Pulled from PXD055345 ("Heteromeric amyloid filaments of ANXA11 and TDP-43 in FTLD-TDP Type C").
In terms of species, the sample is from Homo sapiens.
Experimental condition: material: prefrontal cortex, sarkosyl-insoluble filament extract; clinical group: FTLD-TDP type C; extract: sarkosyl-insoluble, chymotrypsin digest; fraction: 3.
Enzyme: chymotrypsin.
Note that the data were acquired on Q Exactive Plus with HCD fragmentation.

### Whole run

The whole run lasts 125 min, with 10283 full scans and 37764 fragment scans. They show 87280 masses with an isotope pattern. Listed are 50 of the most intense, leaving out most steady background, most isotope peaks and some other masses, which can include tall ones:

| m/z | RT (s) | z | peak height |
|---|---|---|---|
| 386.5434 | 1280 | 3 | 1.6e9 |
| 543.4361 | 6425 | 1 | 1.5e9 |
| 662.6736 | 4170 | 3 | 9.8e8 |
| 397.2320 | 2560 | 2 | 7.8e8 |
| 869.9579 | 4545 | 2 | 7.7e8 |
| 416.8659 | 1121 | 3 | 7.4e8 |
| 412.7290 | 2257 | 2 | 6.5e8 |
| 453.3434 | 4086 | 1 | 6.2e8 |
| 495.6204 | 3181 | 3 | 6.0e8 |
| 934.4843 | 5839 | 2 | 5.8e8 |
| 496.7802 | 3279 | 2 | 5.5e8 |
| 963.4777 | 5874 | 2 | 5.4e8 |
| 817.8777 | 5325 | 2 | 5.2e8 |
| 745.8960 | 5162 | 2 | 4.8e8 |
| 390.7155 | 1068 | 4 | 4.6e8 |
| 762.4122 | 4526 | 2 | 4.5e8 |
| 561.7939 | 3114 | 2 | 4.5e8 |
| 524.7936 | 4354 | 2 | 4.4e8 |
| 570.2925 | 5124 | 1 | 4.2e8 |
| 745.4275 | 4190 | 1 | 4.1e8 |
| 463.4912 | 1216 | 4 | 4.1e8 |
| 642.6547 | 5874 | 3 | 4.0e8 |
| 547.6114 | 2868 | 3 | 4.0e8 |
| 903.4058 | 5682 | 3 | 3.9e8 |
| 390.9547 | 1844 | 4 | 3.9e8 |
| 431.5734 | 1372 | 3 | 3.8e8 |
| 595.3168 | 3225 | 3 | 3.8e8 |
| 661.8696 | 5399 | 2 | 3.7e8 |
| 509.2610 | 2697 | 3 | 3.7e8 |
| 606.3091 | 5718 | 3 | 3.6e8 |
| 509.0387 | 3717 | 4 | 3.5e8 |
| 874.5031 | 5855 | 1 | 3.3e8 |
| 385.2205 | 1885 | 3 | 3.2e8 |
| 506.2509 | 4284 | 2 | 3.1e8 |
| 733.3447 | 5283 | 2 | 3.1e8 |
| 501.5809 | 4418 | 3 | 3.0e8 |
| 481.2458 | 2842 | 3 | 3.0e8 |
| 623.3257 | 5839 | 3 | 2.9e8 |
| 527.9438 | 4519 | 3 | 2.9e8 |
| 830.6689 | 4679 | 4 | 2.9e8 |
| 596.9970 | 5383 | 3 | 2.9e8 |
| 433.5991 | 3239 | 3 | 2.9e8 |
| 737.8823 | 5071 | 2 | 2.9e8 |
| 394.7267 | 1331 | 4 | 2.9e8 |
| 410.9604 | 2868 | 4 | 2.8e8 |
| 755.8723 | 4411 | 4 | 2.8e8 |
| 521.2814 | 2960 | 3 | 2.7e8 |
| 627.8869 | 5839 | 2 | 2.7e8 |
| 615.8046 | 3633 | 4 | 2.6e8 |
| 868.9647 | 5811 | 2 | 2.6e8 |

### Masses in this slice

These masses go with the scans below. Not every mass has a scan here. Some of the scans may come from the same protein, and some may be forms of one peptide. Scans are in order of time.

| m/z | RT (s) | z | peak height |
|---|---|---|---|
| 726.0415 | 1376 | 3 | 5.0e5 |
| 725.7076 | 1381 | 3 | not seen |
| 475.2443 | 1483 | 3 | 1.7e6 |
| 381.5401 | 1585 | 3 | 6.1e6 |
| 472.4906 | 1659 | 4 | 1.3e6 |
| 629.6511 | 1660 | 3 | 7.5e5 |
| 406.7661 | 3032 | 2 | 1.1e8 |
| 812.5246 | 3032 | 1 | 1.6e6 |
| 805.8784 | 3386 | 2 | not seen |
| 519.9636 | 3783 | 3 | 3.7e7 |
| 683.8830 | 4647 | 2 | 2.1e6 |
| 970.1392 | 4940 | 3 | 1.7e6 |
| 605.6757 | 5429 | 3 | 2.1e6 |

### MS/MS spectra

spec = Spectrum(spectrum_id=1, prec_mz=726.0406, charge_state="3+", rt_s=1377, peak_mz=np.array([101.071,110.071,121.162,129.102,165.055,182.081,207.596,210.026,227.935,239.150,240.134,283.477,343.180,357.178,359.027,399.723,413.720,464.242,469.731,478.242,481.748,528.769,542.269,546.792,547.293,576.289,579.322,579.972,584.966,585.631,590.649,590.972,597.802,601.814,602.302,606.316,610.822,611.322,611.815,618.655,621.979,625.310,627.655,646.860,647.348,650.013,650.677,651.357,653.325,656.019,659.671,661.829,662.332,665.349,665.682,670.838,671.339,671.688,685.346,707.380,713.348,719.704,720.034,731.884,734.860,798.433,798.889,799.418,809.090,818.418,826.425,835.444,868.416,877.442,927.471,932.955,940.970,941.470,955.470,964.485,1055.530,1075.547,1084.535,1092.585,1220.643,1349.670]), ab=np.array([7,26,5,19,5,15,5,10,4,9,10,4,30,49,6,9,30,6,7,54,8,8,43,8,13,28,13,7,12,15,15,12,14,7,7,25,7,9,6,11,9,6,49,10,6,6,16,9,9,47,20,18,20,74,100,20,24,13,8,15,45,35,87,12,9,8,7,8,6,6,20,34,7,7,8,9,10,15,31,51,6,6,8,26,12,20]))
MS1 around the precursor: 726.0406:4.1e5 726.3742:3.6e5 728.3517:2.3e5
Possible sequences:
- RYQQHLEQKEQQRQIY via the M+1 peak (almost certain)
From: WD repeat-containing protein 47 (WDR47, O94967)
Fragment assignments: 101.071 -> imm. Q, 110.071 -> imm. H, 182.081 -> y1, 357.178 -> b5++, 413.720 -> b6++, 469.731 -> b7-NH3++, 478.242 -> b7++, 542.269 -> b8++, 546.792 -> y8++, 547.293 -> y8++ iso1, 576.289 -> b4, 579.322 -> y4, 597.802 -> b9-NH3++, 601.814 -> y9-H2O++, 602.302 -> y9-NH3++, 606.316 -> b9++, 610.822 -> y9++, 611.322 -> y9++ iso1, 661.829 -> b10-H2O++, 662.332 -> b10-NH3++, 670.838 -> b10++, 671.339 -> b10++ iso1, 707.380 -> y5, 713.348 -> b5, 719.704 -> prec-H2O+++, 720.034 -> prec-NH3+++, 731.884 -> y11++, 734.860 -> b11++, 798.433 -> a6, 798.889 -> b12++, 818.418 -> y6-NH3, 826.425 -> b6, 835.444 -> y6, 927.471 -> a7, 940.970 -> b14++, 941.470 -> b14++ iso1, 955.470 -> b7, 964.485 -> y7, 1075.547 -> y8-NH3, 1092.585 -> y8, 1220.643 -> y9, 1349.670 -> y10

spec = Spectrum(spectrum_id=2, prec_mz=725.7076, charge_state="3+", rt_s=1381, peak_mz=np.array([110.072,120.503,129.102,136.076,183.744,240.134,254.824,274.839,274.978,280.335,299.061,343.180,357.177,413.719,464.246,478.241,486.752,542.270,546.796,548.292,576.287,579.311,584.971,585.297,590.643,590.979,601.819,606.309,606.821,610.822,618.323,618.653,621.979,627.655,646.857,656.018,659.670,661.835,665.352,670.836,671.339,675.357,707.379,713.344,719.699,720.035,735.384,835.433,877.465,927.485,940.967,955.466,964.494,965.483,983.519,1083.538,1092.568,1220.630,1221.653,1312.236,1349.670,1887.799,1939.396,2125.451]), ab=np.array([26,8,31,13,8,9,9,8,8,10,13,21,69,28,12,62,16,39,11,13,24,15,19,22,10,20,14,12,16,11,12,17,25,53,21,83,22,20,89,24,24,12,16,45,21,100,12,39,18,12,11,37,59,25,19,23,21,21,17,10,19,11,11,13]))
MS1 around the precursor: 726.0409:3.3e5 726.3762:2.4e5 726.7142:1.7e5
Possible sequences:
- RYQQHLEQKEQQRQIY (almost certain)
From: WD repeat-containing protein 47 (WDR47, O94967)
Fragment assignments: 110.072 -> imm. H, 136.076 -> imm. Y, 357.177 -> b5++, 413.719 -> b6++, 478.241 -> b7++, 542.270 -> b8++, 546.796 -> y8++, 548.292 -> a4, 576.287 -> b4, 601.819 -> y9-H2O++, 606.309 -> b9++, 610.822 -> y9++, 661.835 -> b10-H2O++, 670.836 -> b10++, 671.339 -> b10++ iso1, 675.357 -> y10++, 707.379 -> y5, 713.344 -> b5, 719.699 -> prec-H2O+++, 720.035 -> prec-NH3+++, 835.433 -> y6, 940.967 -> b14++, 955.466 -> b7, 964.494 -> y7, 1083.538 -> b8, 1092.568 -> y8, 1220.630 -> y9, 1349.670 -> y10

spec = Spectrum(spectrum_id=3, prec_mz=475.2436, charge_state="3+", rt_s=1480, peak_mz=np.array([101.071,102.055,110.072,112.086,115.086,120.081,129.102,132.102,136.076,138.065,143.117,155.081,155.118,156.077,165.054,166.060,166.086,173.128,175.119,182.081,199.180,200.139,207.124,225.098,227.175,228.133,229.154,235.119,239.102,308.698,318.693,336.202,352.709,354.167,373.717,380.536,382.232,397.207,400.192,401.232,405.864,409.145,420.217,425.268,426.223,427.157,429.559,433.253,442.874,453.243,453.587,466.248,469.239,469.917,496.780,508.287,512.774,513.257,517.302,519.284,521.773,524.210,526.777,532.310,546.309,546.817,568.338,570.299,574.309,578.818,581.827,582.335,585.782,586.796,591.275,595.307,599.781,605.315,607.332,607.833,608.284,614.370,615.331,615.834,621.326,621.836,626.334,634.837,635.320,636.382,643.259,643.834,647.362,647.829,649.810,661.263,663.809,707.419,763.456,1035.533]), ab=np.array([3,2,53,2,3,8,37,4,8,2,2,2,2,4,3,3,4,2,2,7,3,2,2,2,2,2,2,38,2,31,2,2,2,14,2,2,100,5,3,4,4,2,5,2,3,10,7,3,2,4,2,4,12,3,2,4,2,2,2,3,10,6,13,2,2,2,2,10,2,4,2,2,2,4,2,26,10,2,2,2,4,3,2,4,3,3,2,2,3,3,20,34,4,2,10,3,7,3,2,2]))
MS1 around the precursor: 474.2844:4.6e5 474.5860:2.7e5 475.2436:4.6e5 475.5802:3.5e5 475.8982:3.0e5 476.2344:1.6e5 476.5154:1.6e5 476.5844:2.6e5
Possible sequences:
- HPHSSDVRSVRF (almost certain)
From: WD repeat-containing protein 47 (WDR47, O94967)
Fragment assignments: 110.072 -> imm. H, 112.086 -> imm. R-NH3, 120.081 -> imm. F, 166.086 -> y1, 207.124 -> a2, 225.098 -> int. HS, 235.119 -> b2, 354.167 -> b3-H2O, 373.717 -> y6-NH3++, 382.232 -> y6++, 397.207 -> y10+++, 427.157 -> int. HSSD, 429.559 -> y11+++, 469.239 -> prec-H2O+++, 508.287 -> y4, 524.210 -> int. PHSSD, 526.777 -> y9++, 586.796 -> y10-NH3++, 595.307 -> y10++, 635.320 -> y11-NH3++, 643.259 -> b6-H2O, 643.834 -> y11++, 647.362 -> y5-NH3, 661.263 -> b6, 763.456 -> y6

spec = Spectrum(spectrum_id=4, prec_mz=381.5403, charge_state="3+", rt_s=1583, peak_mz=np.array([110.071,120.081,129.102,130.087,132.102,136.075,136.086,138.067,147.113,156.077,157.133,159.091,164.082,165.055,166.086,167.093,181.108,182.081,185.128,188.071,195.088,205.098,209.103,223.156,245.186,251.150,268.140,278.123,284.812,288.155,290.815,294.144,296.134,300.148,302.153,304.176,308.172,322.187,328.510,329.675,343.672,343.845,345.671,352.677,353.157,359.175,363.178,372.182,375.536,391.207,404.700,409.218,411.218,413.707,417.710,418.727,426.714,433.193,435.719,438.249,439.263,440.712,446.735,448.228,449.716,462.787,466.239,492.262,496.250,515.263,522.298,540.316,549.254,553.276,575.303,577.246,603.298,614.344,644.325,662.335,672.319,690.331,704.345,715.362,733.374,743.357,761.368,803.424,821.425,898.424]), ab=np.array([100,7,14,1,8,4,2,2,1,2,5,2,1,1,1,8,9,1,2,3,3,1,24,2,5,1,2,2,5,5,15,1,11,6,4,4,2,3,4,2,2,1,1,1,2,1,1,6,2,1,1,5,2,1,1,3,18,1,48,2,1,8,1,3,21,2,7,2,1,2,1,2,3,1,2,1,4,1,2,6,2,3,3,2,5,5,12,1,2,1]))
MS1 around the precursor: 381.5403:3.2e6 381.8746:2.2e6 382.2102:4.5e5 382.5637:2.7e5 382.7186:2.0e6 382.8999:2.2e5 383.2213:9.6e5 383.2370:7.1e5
Possible sequences:
- HALSGHTGHIL (almost certain)
From: WD repeat-containing protein 47 (WDR47, O94967)
Fragment assignments: 110.071 -> imm. H, 132.102 -> y1, 157.133 -> int. AL-CO, 167.093 -> int. GH-CO, 181.108 -> a2, 185.128 -> int. AL, 195.088 -> int. GH, 209.103 -> b2, 223.156 -> int. HI-CO, 245.186 -> y2, 251.150 -> int. HI, 278.123 -> int. GHT-H2O, 296.134 -> int. GHT, 302.153 -> b6++, 304.176 -> b3-H2O, 308.172 -> int. GHI, 322.187 -> b3, 343.672 -> b7-H2O++, 352.677 -> b7++, 353.157 -> int. GHTG, 372.182 -> b8-H2O++, 375.536 -> prec-H2O+++, 391.207 -> b4-H2O, 409.218 -> b4, 411.218 -> y8++, 433.193 -> int. HTGH, 438.249 -> a5, 439.263 -> y4, 440.712 -> b9-H2O++, 448.228 -> b5-H2O, 449.716 -> b9++, 466.239 -> b5, 522.298 -> y5-H2O, 540.316 -> y5, 575.303 -> a6, 603.298 -> b6, 704.345 -> b7, 733.374 -> a8, 743.357 -> b8-H2O, 761.368 -> b8, 803.424 -> y8-H2O, 821.425 -> y8, 898.424 -> b9

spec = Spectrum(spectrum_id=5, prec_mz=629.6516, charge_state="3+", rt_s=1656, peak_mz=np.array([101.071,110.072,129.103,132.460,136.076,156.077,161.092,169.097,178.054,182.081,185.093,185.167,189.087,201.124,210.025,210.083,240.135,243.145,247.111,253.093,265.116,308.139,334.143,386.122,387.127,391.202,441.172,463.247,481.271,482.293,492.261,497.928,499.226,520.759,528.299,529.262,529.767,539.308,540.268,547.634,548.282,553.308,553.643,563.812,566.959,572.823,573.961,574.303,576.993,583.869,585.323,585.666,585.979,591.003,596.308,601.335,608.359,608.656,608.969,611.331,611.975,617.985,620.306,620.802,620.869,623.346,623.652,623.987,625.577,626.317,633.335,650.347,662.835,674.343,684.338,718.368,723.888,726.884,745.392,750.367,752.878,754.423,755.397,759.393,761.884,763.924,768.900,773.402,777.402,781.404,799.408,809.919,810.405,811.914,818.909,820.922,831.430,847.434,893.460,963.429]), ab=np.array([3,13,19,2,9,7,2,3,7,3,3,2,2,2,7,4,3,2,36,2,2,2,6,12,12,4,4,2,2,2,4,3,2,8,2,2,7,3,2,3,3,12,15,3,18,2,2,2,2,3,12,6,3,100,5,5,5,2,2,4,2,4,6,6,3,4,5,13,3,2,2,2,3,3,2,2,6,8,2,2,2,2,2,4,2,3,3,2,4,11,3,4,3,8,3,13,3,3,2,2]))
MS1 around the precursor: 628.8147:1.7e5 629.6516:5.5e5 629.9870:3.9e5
Possible sequences:
- TSHDKRISDLGNKTSPM (almost certain)
From: WD repeat-containing protein 47 (WDR47, O94967)
Fragment assignments: 110.072 -> imm. H, 161.092 -> a2, 189.087 -> b2, 247.111 -> y2, 308.139 -> b3-H2O, 334.143 -> y3, 441.172 -> b4, 463.247 -> b8++, 520.759 -> b9++, 566.959 -> y15+++, 623.652 -> prec-H2O+++, 662.835 -> b12++, 718.368 -> b13-NH3++, 723.888 -> y13++, 726.884 -> b13++, 768.900 -> b14-NH3++, 777.402 -> b14++, 781.404 -> y14++, 811.914 -> b15-H2O++, 820.922 -> b15++, 847.434 -> y8

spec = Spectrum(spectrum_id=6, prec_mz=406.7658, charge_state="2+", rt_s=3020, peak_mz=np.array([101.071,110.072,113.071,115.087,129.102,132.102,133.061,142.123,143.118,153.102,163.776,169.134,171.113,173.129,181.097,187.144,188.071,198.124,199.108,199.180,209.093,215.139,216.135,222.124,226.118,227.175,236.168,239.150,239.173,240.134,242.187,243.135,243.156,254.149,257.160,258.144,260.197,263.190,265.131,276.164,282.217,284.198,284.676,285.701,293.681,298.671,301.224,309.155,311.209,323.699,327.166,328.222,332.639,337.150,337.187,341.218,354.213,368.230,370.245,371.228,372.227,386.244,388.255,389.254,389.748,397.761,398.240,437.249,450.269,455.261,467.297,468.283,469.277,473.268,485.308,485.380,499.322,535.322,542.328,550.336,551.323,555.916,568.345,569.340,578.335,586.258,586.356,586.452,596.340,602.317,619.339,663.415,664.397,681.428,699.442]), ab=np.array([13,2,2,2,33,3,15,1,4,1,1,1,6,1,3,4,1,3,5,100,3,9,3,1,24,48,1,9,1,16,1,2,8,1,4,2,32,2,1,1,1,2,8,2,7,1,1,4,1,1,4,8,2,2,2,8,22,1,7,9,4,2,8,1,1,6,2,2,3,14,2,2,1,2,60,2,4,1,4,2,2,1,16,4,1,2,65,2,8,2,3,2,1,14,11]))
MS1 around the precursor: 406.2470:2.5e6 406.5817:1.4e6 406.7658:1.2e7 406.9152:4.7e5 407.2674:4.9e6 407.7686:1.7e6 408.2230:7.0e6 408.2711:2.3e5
Possible sequences:
- ILTPQKL (highly likely)
From: Syntaxin-binding protein 1 (STXBP1, P61764) (or a close relative)
Fragment assignments: 101.071 -> imm. Q, 132.102 -> y1, 171.113 -> int. TP-CO, 181.097 -> int. TP-H2O, 187.144 -> int. LT-CO, 198.124 -> int. PQ-CO, 199.108 -> int. TP, 199.180 -> a2, 215.139 -> int. LT, 226.118 -> int. PQ, 227.175 -> b2, 242.187 -> y2-H2O, 243.156 -> y4++, 257.160 -> int. QK, 260.197 -> y2, 284.676 -> y5-H2O++, 293.681 -> y5++, 309.155 -> int. TPQ-H2O, 327.166 -> int. TPQ, 328.222 -> b3, 341.218 -> b6++, 354.213 -> int. PQK, 370.245 -> y3-H2O, 371.228 -> y3-NH3, 388.255 -> y3, 397.761 -> prec-H2O++, 455.261 -> int. TPQK, 467.297 -> y4-H2O, 468.283 -> y4-NH3, 485.308 -> y4, 535.322 -> b5-H2O, 568.345 -> y5-H2O, 586.356 -> y5, 663.415 -> b6-H2O, 664.397 -> b6-NH3, 681.428 -> b6, 699.442 -> y6

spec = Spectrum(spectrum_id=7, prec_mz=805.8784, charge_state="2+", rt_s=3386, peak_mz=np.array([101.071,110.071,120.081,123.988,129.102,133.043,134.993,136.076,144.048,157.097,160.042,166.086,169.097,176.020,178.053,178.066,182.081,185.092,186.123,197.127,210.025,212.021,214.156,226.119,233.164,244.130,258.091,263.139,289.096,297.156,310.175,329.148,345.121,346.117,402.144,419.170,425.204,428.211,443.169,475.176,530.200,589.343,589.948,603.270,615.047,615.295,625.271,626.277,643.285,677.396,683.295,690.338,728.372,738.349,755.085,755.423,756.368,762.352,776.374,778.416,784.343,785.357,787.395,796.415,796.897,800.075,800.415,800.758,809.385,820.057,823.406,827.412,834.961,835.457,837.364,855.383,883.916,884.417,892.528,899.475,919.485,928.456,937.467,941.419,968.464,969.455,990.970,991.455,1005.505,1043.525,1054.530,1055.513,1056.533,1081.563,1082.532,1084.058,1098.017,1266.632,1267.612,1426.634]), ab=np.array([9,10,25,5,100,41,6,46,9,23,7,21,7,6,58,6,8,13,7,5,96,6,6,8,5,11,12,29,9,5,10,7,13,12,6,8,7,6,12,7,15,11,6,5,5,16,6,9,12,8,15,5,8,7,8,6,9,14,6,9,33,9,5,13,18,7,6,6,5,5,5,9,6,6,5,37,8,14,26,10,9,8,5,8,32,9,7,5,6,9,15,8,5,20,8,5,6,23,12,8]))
Possible sequences:
- SPC[+57.0215]GQLLATGSNDKY (almost certain)
From: WD repeat-containing protein 47 (WDR47, O94967)
Fragment assignments: 101.071 -> imm. Q, 133.043 -> imm. C(cam), 136.076 -> imm. Y, 157.097 -> a2, 182.081 -> y1, 185.092 -> b2, 310.175 -> y2, 345.121 -> b3, 346.117 -> int. C[+57.0215]GQ, 402.144 -> b4, 425.204 -> y3, 443.169 -> int. PC[+57.0215]GQ, 530.200 -> b5, 625.271 -> b6-H2O, 626.277 -> y5, 643.285 -> b6, 683.295 -> y6, 728.372 -> a7, 738.349 -> b7-H2O, 756.368 -> b7, 762.352 -> y14++, 784.343 -> y7, 809.385 -> b8-H2O, 827.412 -> b8, 837.364 -> y8-H2O, 855.383 -> y8, 928.456 -> b9, 968.464 -> y9, 1081.563 -> y10, 1266.632 -> y12

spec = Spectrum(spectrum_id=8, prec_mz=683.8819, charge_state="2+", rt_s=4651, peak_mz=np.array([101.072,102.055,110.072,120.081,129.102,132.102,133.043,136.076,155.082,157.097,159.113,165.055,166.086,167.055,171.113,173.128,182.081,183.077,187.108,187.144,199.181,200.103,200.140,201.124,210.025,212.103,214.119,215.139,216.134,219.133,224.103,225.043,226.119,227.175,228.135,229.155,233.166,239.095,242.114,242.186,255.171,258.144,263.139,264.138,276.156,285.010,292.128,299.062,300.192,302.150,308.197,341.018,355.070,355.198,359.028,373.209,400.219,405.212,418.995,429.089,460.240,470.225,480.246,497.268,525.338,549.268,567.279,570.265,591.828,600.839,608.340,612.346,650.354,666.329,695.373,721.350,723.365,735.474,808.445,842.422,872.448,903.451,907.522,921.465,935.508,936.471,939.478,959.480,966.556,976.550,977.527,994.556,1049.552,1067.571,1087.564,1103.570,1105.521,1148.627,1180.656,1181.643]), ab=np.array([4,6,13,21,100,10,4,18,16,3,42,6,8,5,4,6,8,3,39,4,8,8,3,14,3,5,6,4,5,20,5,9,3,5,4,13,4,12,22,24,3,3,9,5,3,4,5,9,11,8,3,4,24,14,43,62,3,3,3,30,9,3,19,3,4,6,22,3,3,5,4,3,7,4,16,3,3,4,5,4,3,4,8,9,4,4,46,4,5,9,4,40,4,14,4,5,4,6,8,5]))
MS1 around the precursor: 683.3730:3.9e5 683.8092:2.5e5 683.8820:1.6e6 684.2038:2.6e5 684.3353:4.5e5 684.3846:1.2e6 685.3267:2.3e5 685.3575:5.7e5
Possible sequences:
- SVIKPPLGDSPGSL (almost certain)
From: WD repeat-containing protein 47 (WDR47, O94967)
Fragment assignments: 132.102 -> y1, 159.113 -> a2, 187.108 -> b2, 201.124 -> y2-H2O, 219.133 -> y2, 224.103 -> int. SPG-H2O, 242.114 -> int. SPG, 258.144 -> y3-H2O, 276.156 -> y3, 300.192 -> b3, 308.197 -> int. PPL, 355.198 -> y4-H2O, 373.209 -> y4, 460.240 -> y5, 470.225 -> int. PLGDS, 480.246 -> int. PPLGD, 525.338 -> b5, 567.279 -> int. PPLGDS, 735.474 -> b7, 842.422 -> y9, 907.522 -> b9, 921.465 -> y10-H2O, 939.478 -> y10, 966.556 -> a10, 976.550 -> b10-H2O, 977.527 -> b10-NH3, 994.556 -> b10, 1049.552 -> y11-H2O, 1067.571 -> y11, 1148.627 -> b12, 1180.656 -> y12

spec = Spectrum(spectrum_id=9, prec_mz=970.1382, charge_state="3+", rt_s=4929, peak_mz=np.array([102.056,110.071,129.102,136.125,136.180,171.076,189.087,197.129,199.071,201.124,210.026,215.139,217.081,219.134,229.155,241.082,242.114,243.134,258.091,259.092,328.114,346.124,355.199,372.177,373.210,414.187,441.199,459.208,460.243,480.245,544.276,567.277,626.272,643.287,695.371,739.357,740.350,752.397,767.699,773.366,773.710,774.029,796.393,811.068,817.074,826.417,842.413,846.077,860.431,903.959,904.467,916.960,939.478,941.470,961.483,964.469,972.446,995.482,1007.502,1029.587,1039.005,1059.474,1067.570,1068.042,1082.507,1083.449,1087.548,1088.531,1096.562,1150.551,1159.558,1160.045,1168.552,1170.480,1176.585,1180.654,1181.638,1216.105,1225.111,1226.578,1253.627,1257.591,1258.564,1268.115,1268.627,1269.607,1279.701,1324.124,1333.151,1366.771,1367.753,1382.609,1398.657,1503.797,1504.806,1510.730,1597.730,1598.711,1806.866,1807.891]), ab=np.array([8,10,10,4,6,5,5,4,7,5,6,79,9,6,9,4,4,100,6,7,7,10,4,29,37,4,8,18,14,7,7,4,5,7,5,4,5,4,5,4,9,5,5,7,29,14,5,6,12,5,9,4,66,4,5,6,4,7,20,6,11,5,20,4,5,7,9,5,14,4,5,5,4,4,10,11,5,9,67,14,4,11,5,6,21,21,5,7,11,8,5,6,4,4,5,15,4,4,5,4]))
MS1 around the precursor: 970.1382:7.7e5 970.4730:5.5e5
Possible sequences:
- LEESPC[+57.0215]GSQISSEHSVIKPPLGDSPGSL via the M+1 peak (almost certain)
From: WD repeat-containing protein 47 (WDR47, O94967)
Fragment assignments: 102.056 -> imm. E, 110.071 -> imm. H, 189.087 -> int. ES-CO, 199.071 -> int. ES-H2O, 201.124 -> y2-H2O, 215.139 -> a2, 217.081 -> int. ES, 219.134 -> y2, 241.082 -> int. EE-H2O, 242.114 -> int. SPG, 243.134 -> b2, 258.091 -> int. PC[+57.0215], 259.092 -> int. EE, 328.114 -> int. EES-H2O, 346.124 -> int. EES, 355.199 -> y4-H2O, 372.177 -> b3, 373.210 -> y4, 441.199 -> b4-H2O, 459.208 -> b4, 460.243 -> y5, 480.245 -> int. PPLGD, 567.277 -> int. PPLGDS, 643.287 -> int. PC[+57.0215]GSQI, 752.397 -> y15++, 842.413 -> y9, 903.959 -> y18++, 904.467 -> y18++ iso1, 939.478 -> y10, 1067.570 -> y11, 1068.042 -> y21++, 1087.548 -> y22-H2O++, 1096.562 -> y22++, 1176.585 -> y23++, 1180.654 -> y12, 1216.105 -> y24-H2O++, 1225.111 -> y24++, 1268.115 -> b24++, 1268.627 -> y25++, 1279.701 -> y13, 1324.124 -> y26-H2O++, 1333.151 -> y26++, 1366.771 -> y14, 1503.797 -> y15, 1504.806 -> y15 iso1

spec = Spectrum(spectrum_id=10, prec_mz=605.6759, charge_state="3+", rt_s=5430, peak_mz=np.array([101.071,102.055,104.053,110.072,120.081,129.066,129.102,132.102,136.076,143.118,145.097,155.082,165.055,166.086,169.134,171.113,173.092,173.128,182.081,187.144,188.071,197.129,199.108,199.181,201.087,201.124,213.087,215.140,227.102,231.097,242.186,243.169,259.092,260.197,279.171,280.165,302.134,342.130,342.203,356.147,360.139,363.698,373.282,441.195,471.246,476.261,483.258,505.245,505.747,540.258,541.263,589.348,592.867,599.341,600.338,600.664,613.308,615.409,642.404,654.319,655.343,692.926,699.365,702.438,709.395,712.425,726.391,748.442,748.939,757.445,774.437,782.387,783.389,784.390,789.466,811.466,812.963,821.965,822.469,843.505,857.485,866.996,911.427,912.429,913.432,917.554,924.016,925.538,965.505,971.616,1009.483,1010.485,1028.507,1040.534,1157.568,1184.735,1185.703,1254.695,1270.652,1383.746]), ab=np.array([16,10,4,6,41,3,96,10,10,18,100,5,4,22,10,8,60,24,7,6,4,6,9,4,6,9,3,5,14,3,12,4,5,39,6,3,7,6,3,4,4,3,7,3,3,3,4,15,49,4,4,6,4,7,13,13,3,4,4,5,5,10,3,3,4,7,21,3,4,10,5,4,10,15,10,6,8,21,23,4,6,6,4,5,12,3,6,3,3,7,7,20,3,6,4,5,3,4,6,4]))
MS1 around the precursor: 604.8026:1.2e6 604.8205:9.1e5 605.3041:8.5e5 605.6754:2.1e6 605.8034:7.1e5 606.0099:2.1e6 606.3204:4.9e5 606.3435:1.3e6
Possible sequences:
- TAEETVNVKEVEIIKL (almost certain)
From: WD repeat-containing protein 47 (WDR47, O94967)
Fragment assignments: 102.055 -> imm. E, 132.102 -> y1, 145.097 -> a2, 155.082 -> b2-H2O, 173.092 -> b2, 187.144 -> y3++, 242.186 -> y2-H2O, 243.169 -> y2-NH3, 260.197 -> y2, 302.134 -> b3, 342.130 -> int. EET-H2O, 342.203 -> int. VEI, 360.139 -> int. EET, 373.282 -> y3, 471.246 -> int. EVEI, 592.867 -> y10++, 615.409 -> y5, 642.404 -> y11++, 692.926 -> y12++, 748.442 -> y13-H2O++, 748.939 -> y13-NH3++, 757.445 -> y13++, 812.963 -> y14-H2O++, 821.965 -> y14++, 822.469 -> y14++ iso1, 857.485 -> y15++, 971.616 -> y8, 1184.735 -> y10

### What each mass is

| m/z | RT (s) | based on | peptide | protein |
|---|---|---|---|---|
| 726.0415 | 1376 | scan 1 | RYQQHLEQKEQQRQIY via the M+1 peak | WDR47 |
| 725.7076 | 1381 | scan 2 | RYQQHLEQKEQQRQIY | WDR47 |
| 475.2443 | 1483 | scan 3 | HPHSSDVRSVRF | WDR47 |
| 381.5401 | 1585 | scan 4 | HALSGHTGHIL | WDR47 |
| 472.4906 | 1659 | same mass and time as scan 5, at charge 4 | TSHDKRISDLGNKTSPM | WDR47 |
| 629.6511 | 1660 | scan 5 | TSHDKRISDLGNKTSPM | WDR47 |
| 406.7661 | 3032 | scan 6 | ILTPQKL | STXBP1 (or a close relative) |
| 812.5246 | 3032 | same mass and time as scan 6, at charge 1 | ILTPQKL | STXBP1 (or a close relative) |
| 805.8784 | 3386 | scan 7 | SPC[+57.0215]GQLLATGSNDKY | WDR47 |
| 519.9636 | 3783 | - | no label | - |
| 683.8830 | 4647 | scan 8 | SVIKPPLGDSPGSL | WDR47 |
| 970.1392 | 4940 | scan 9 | LEESPC[+57.0215]GSQISSEHSVIKPPLGDSPGSL via the M+1 peak | WDR47 |
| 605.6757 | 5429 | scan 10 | TAEETVNVKEVEIIKL | WDR47 |

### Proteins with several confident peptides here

- Scans 1, 2, 3, 4, 5, 7, 8, 9 and 10: 8 peptides of WD repeat-containing protein 47 (WDR47, O94967). These scans cover residues 2-17, 325-341, 435-450, 555-582, 670-684, 749-759 and 839-850 of its 919 residues.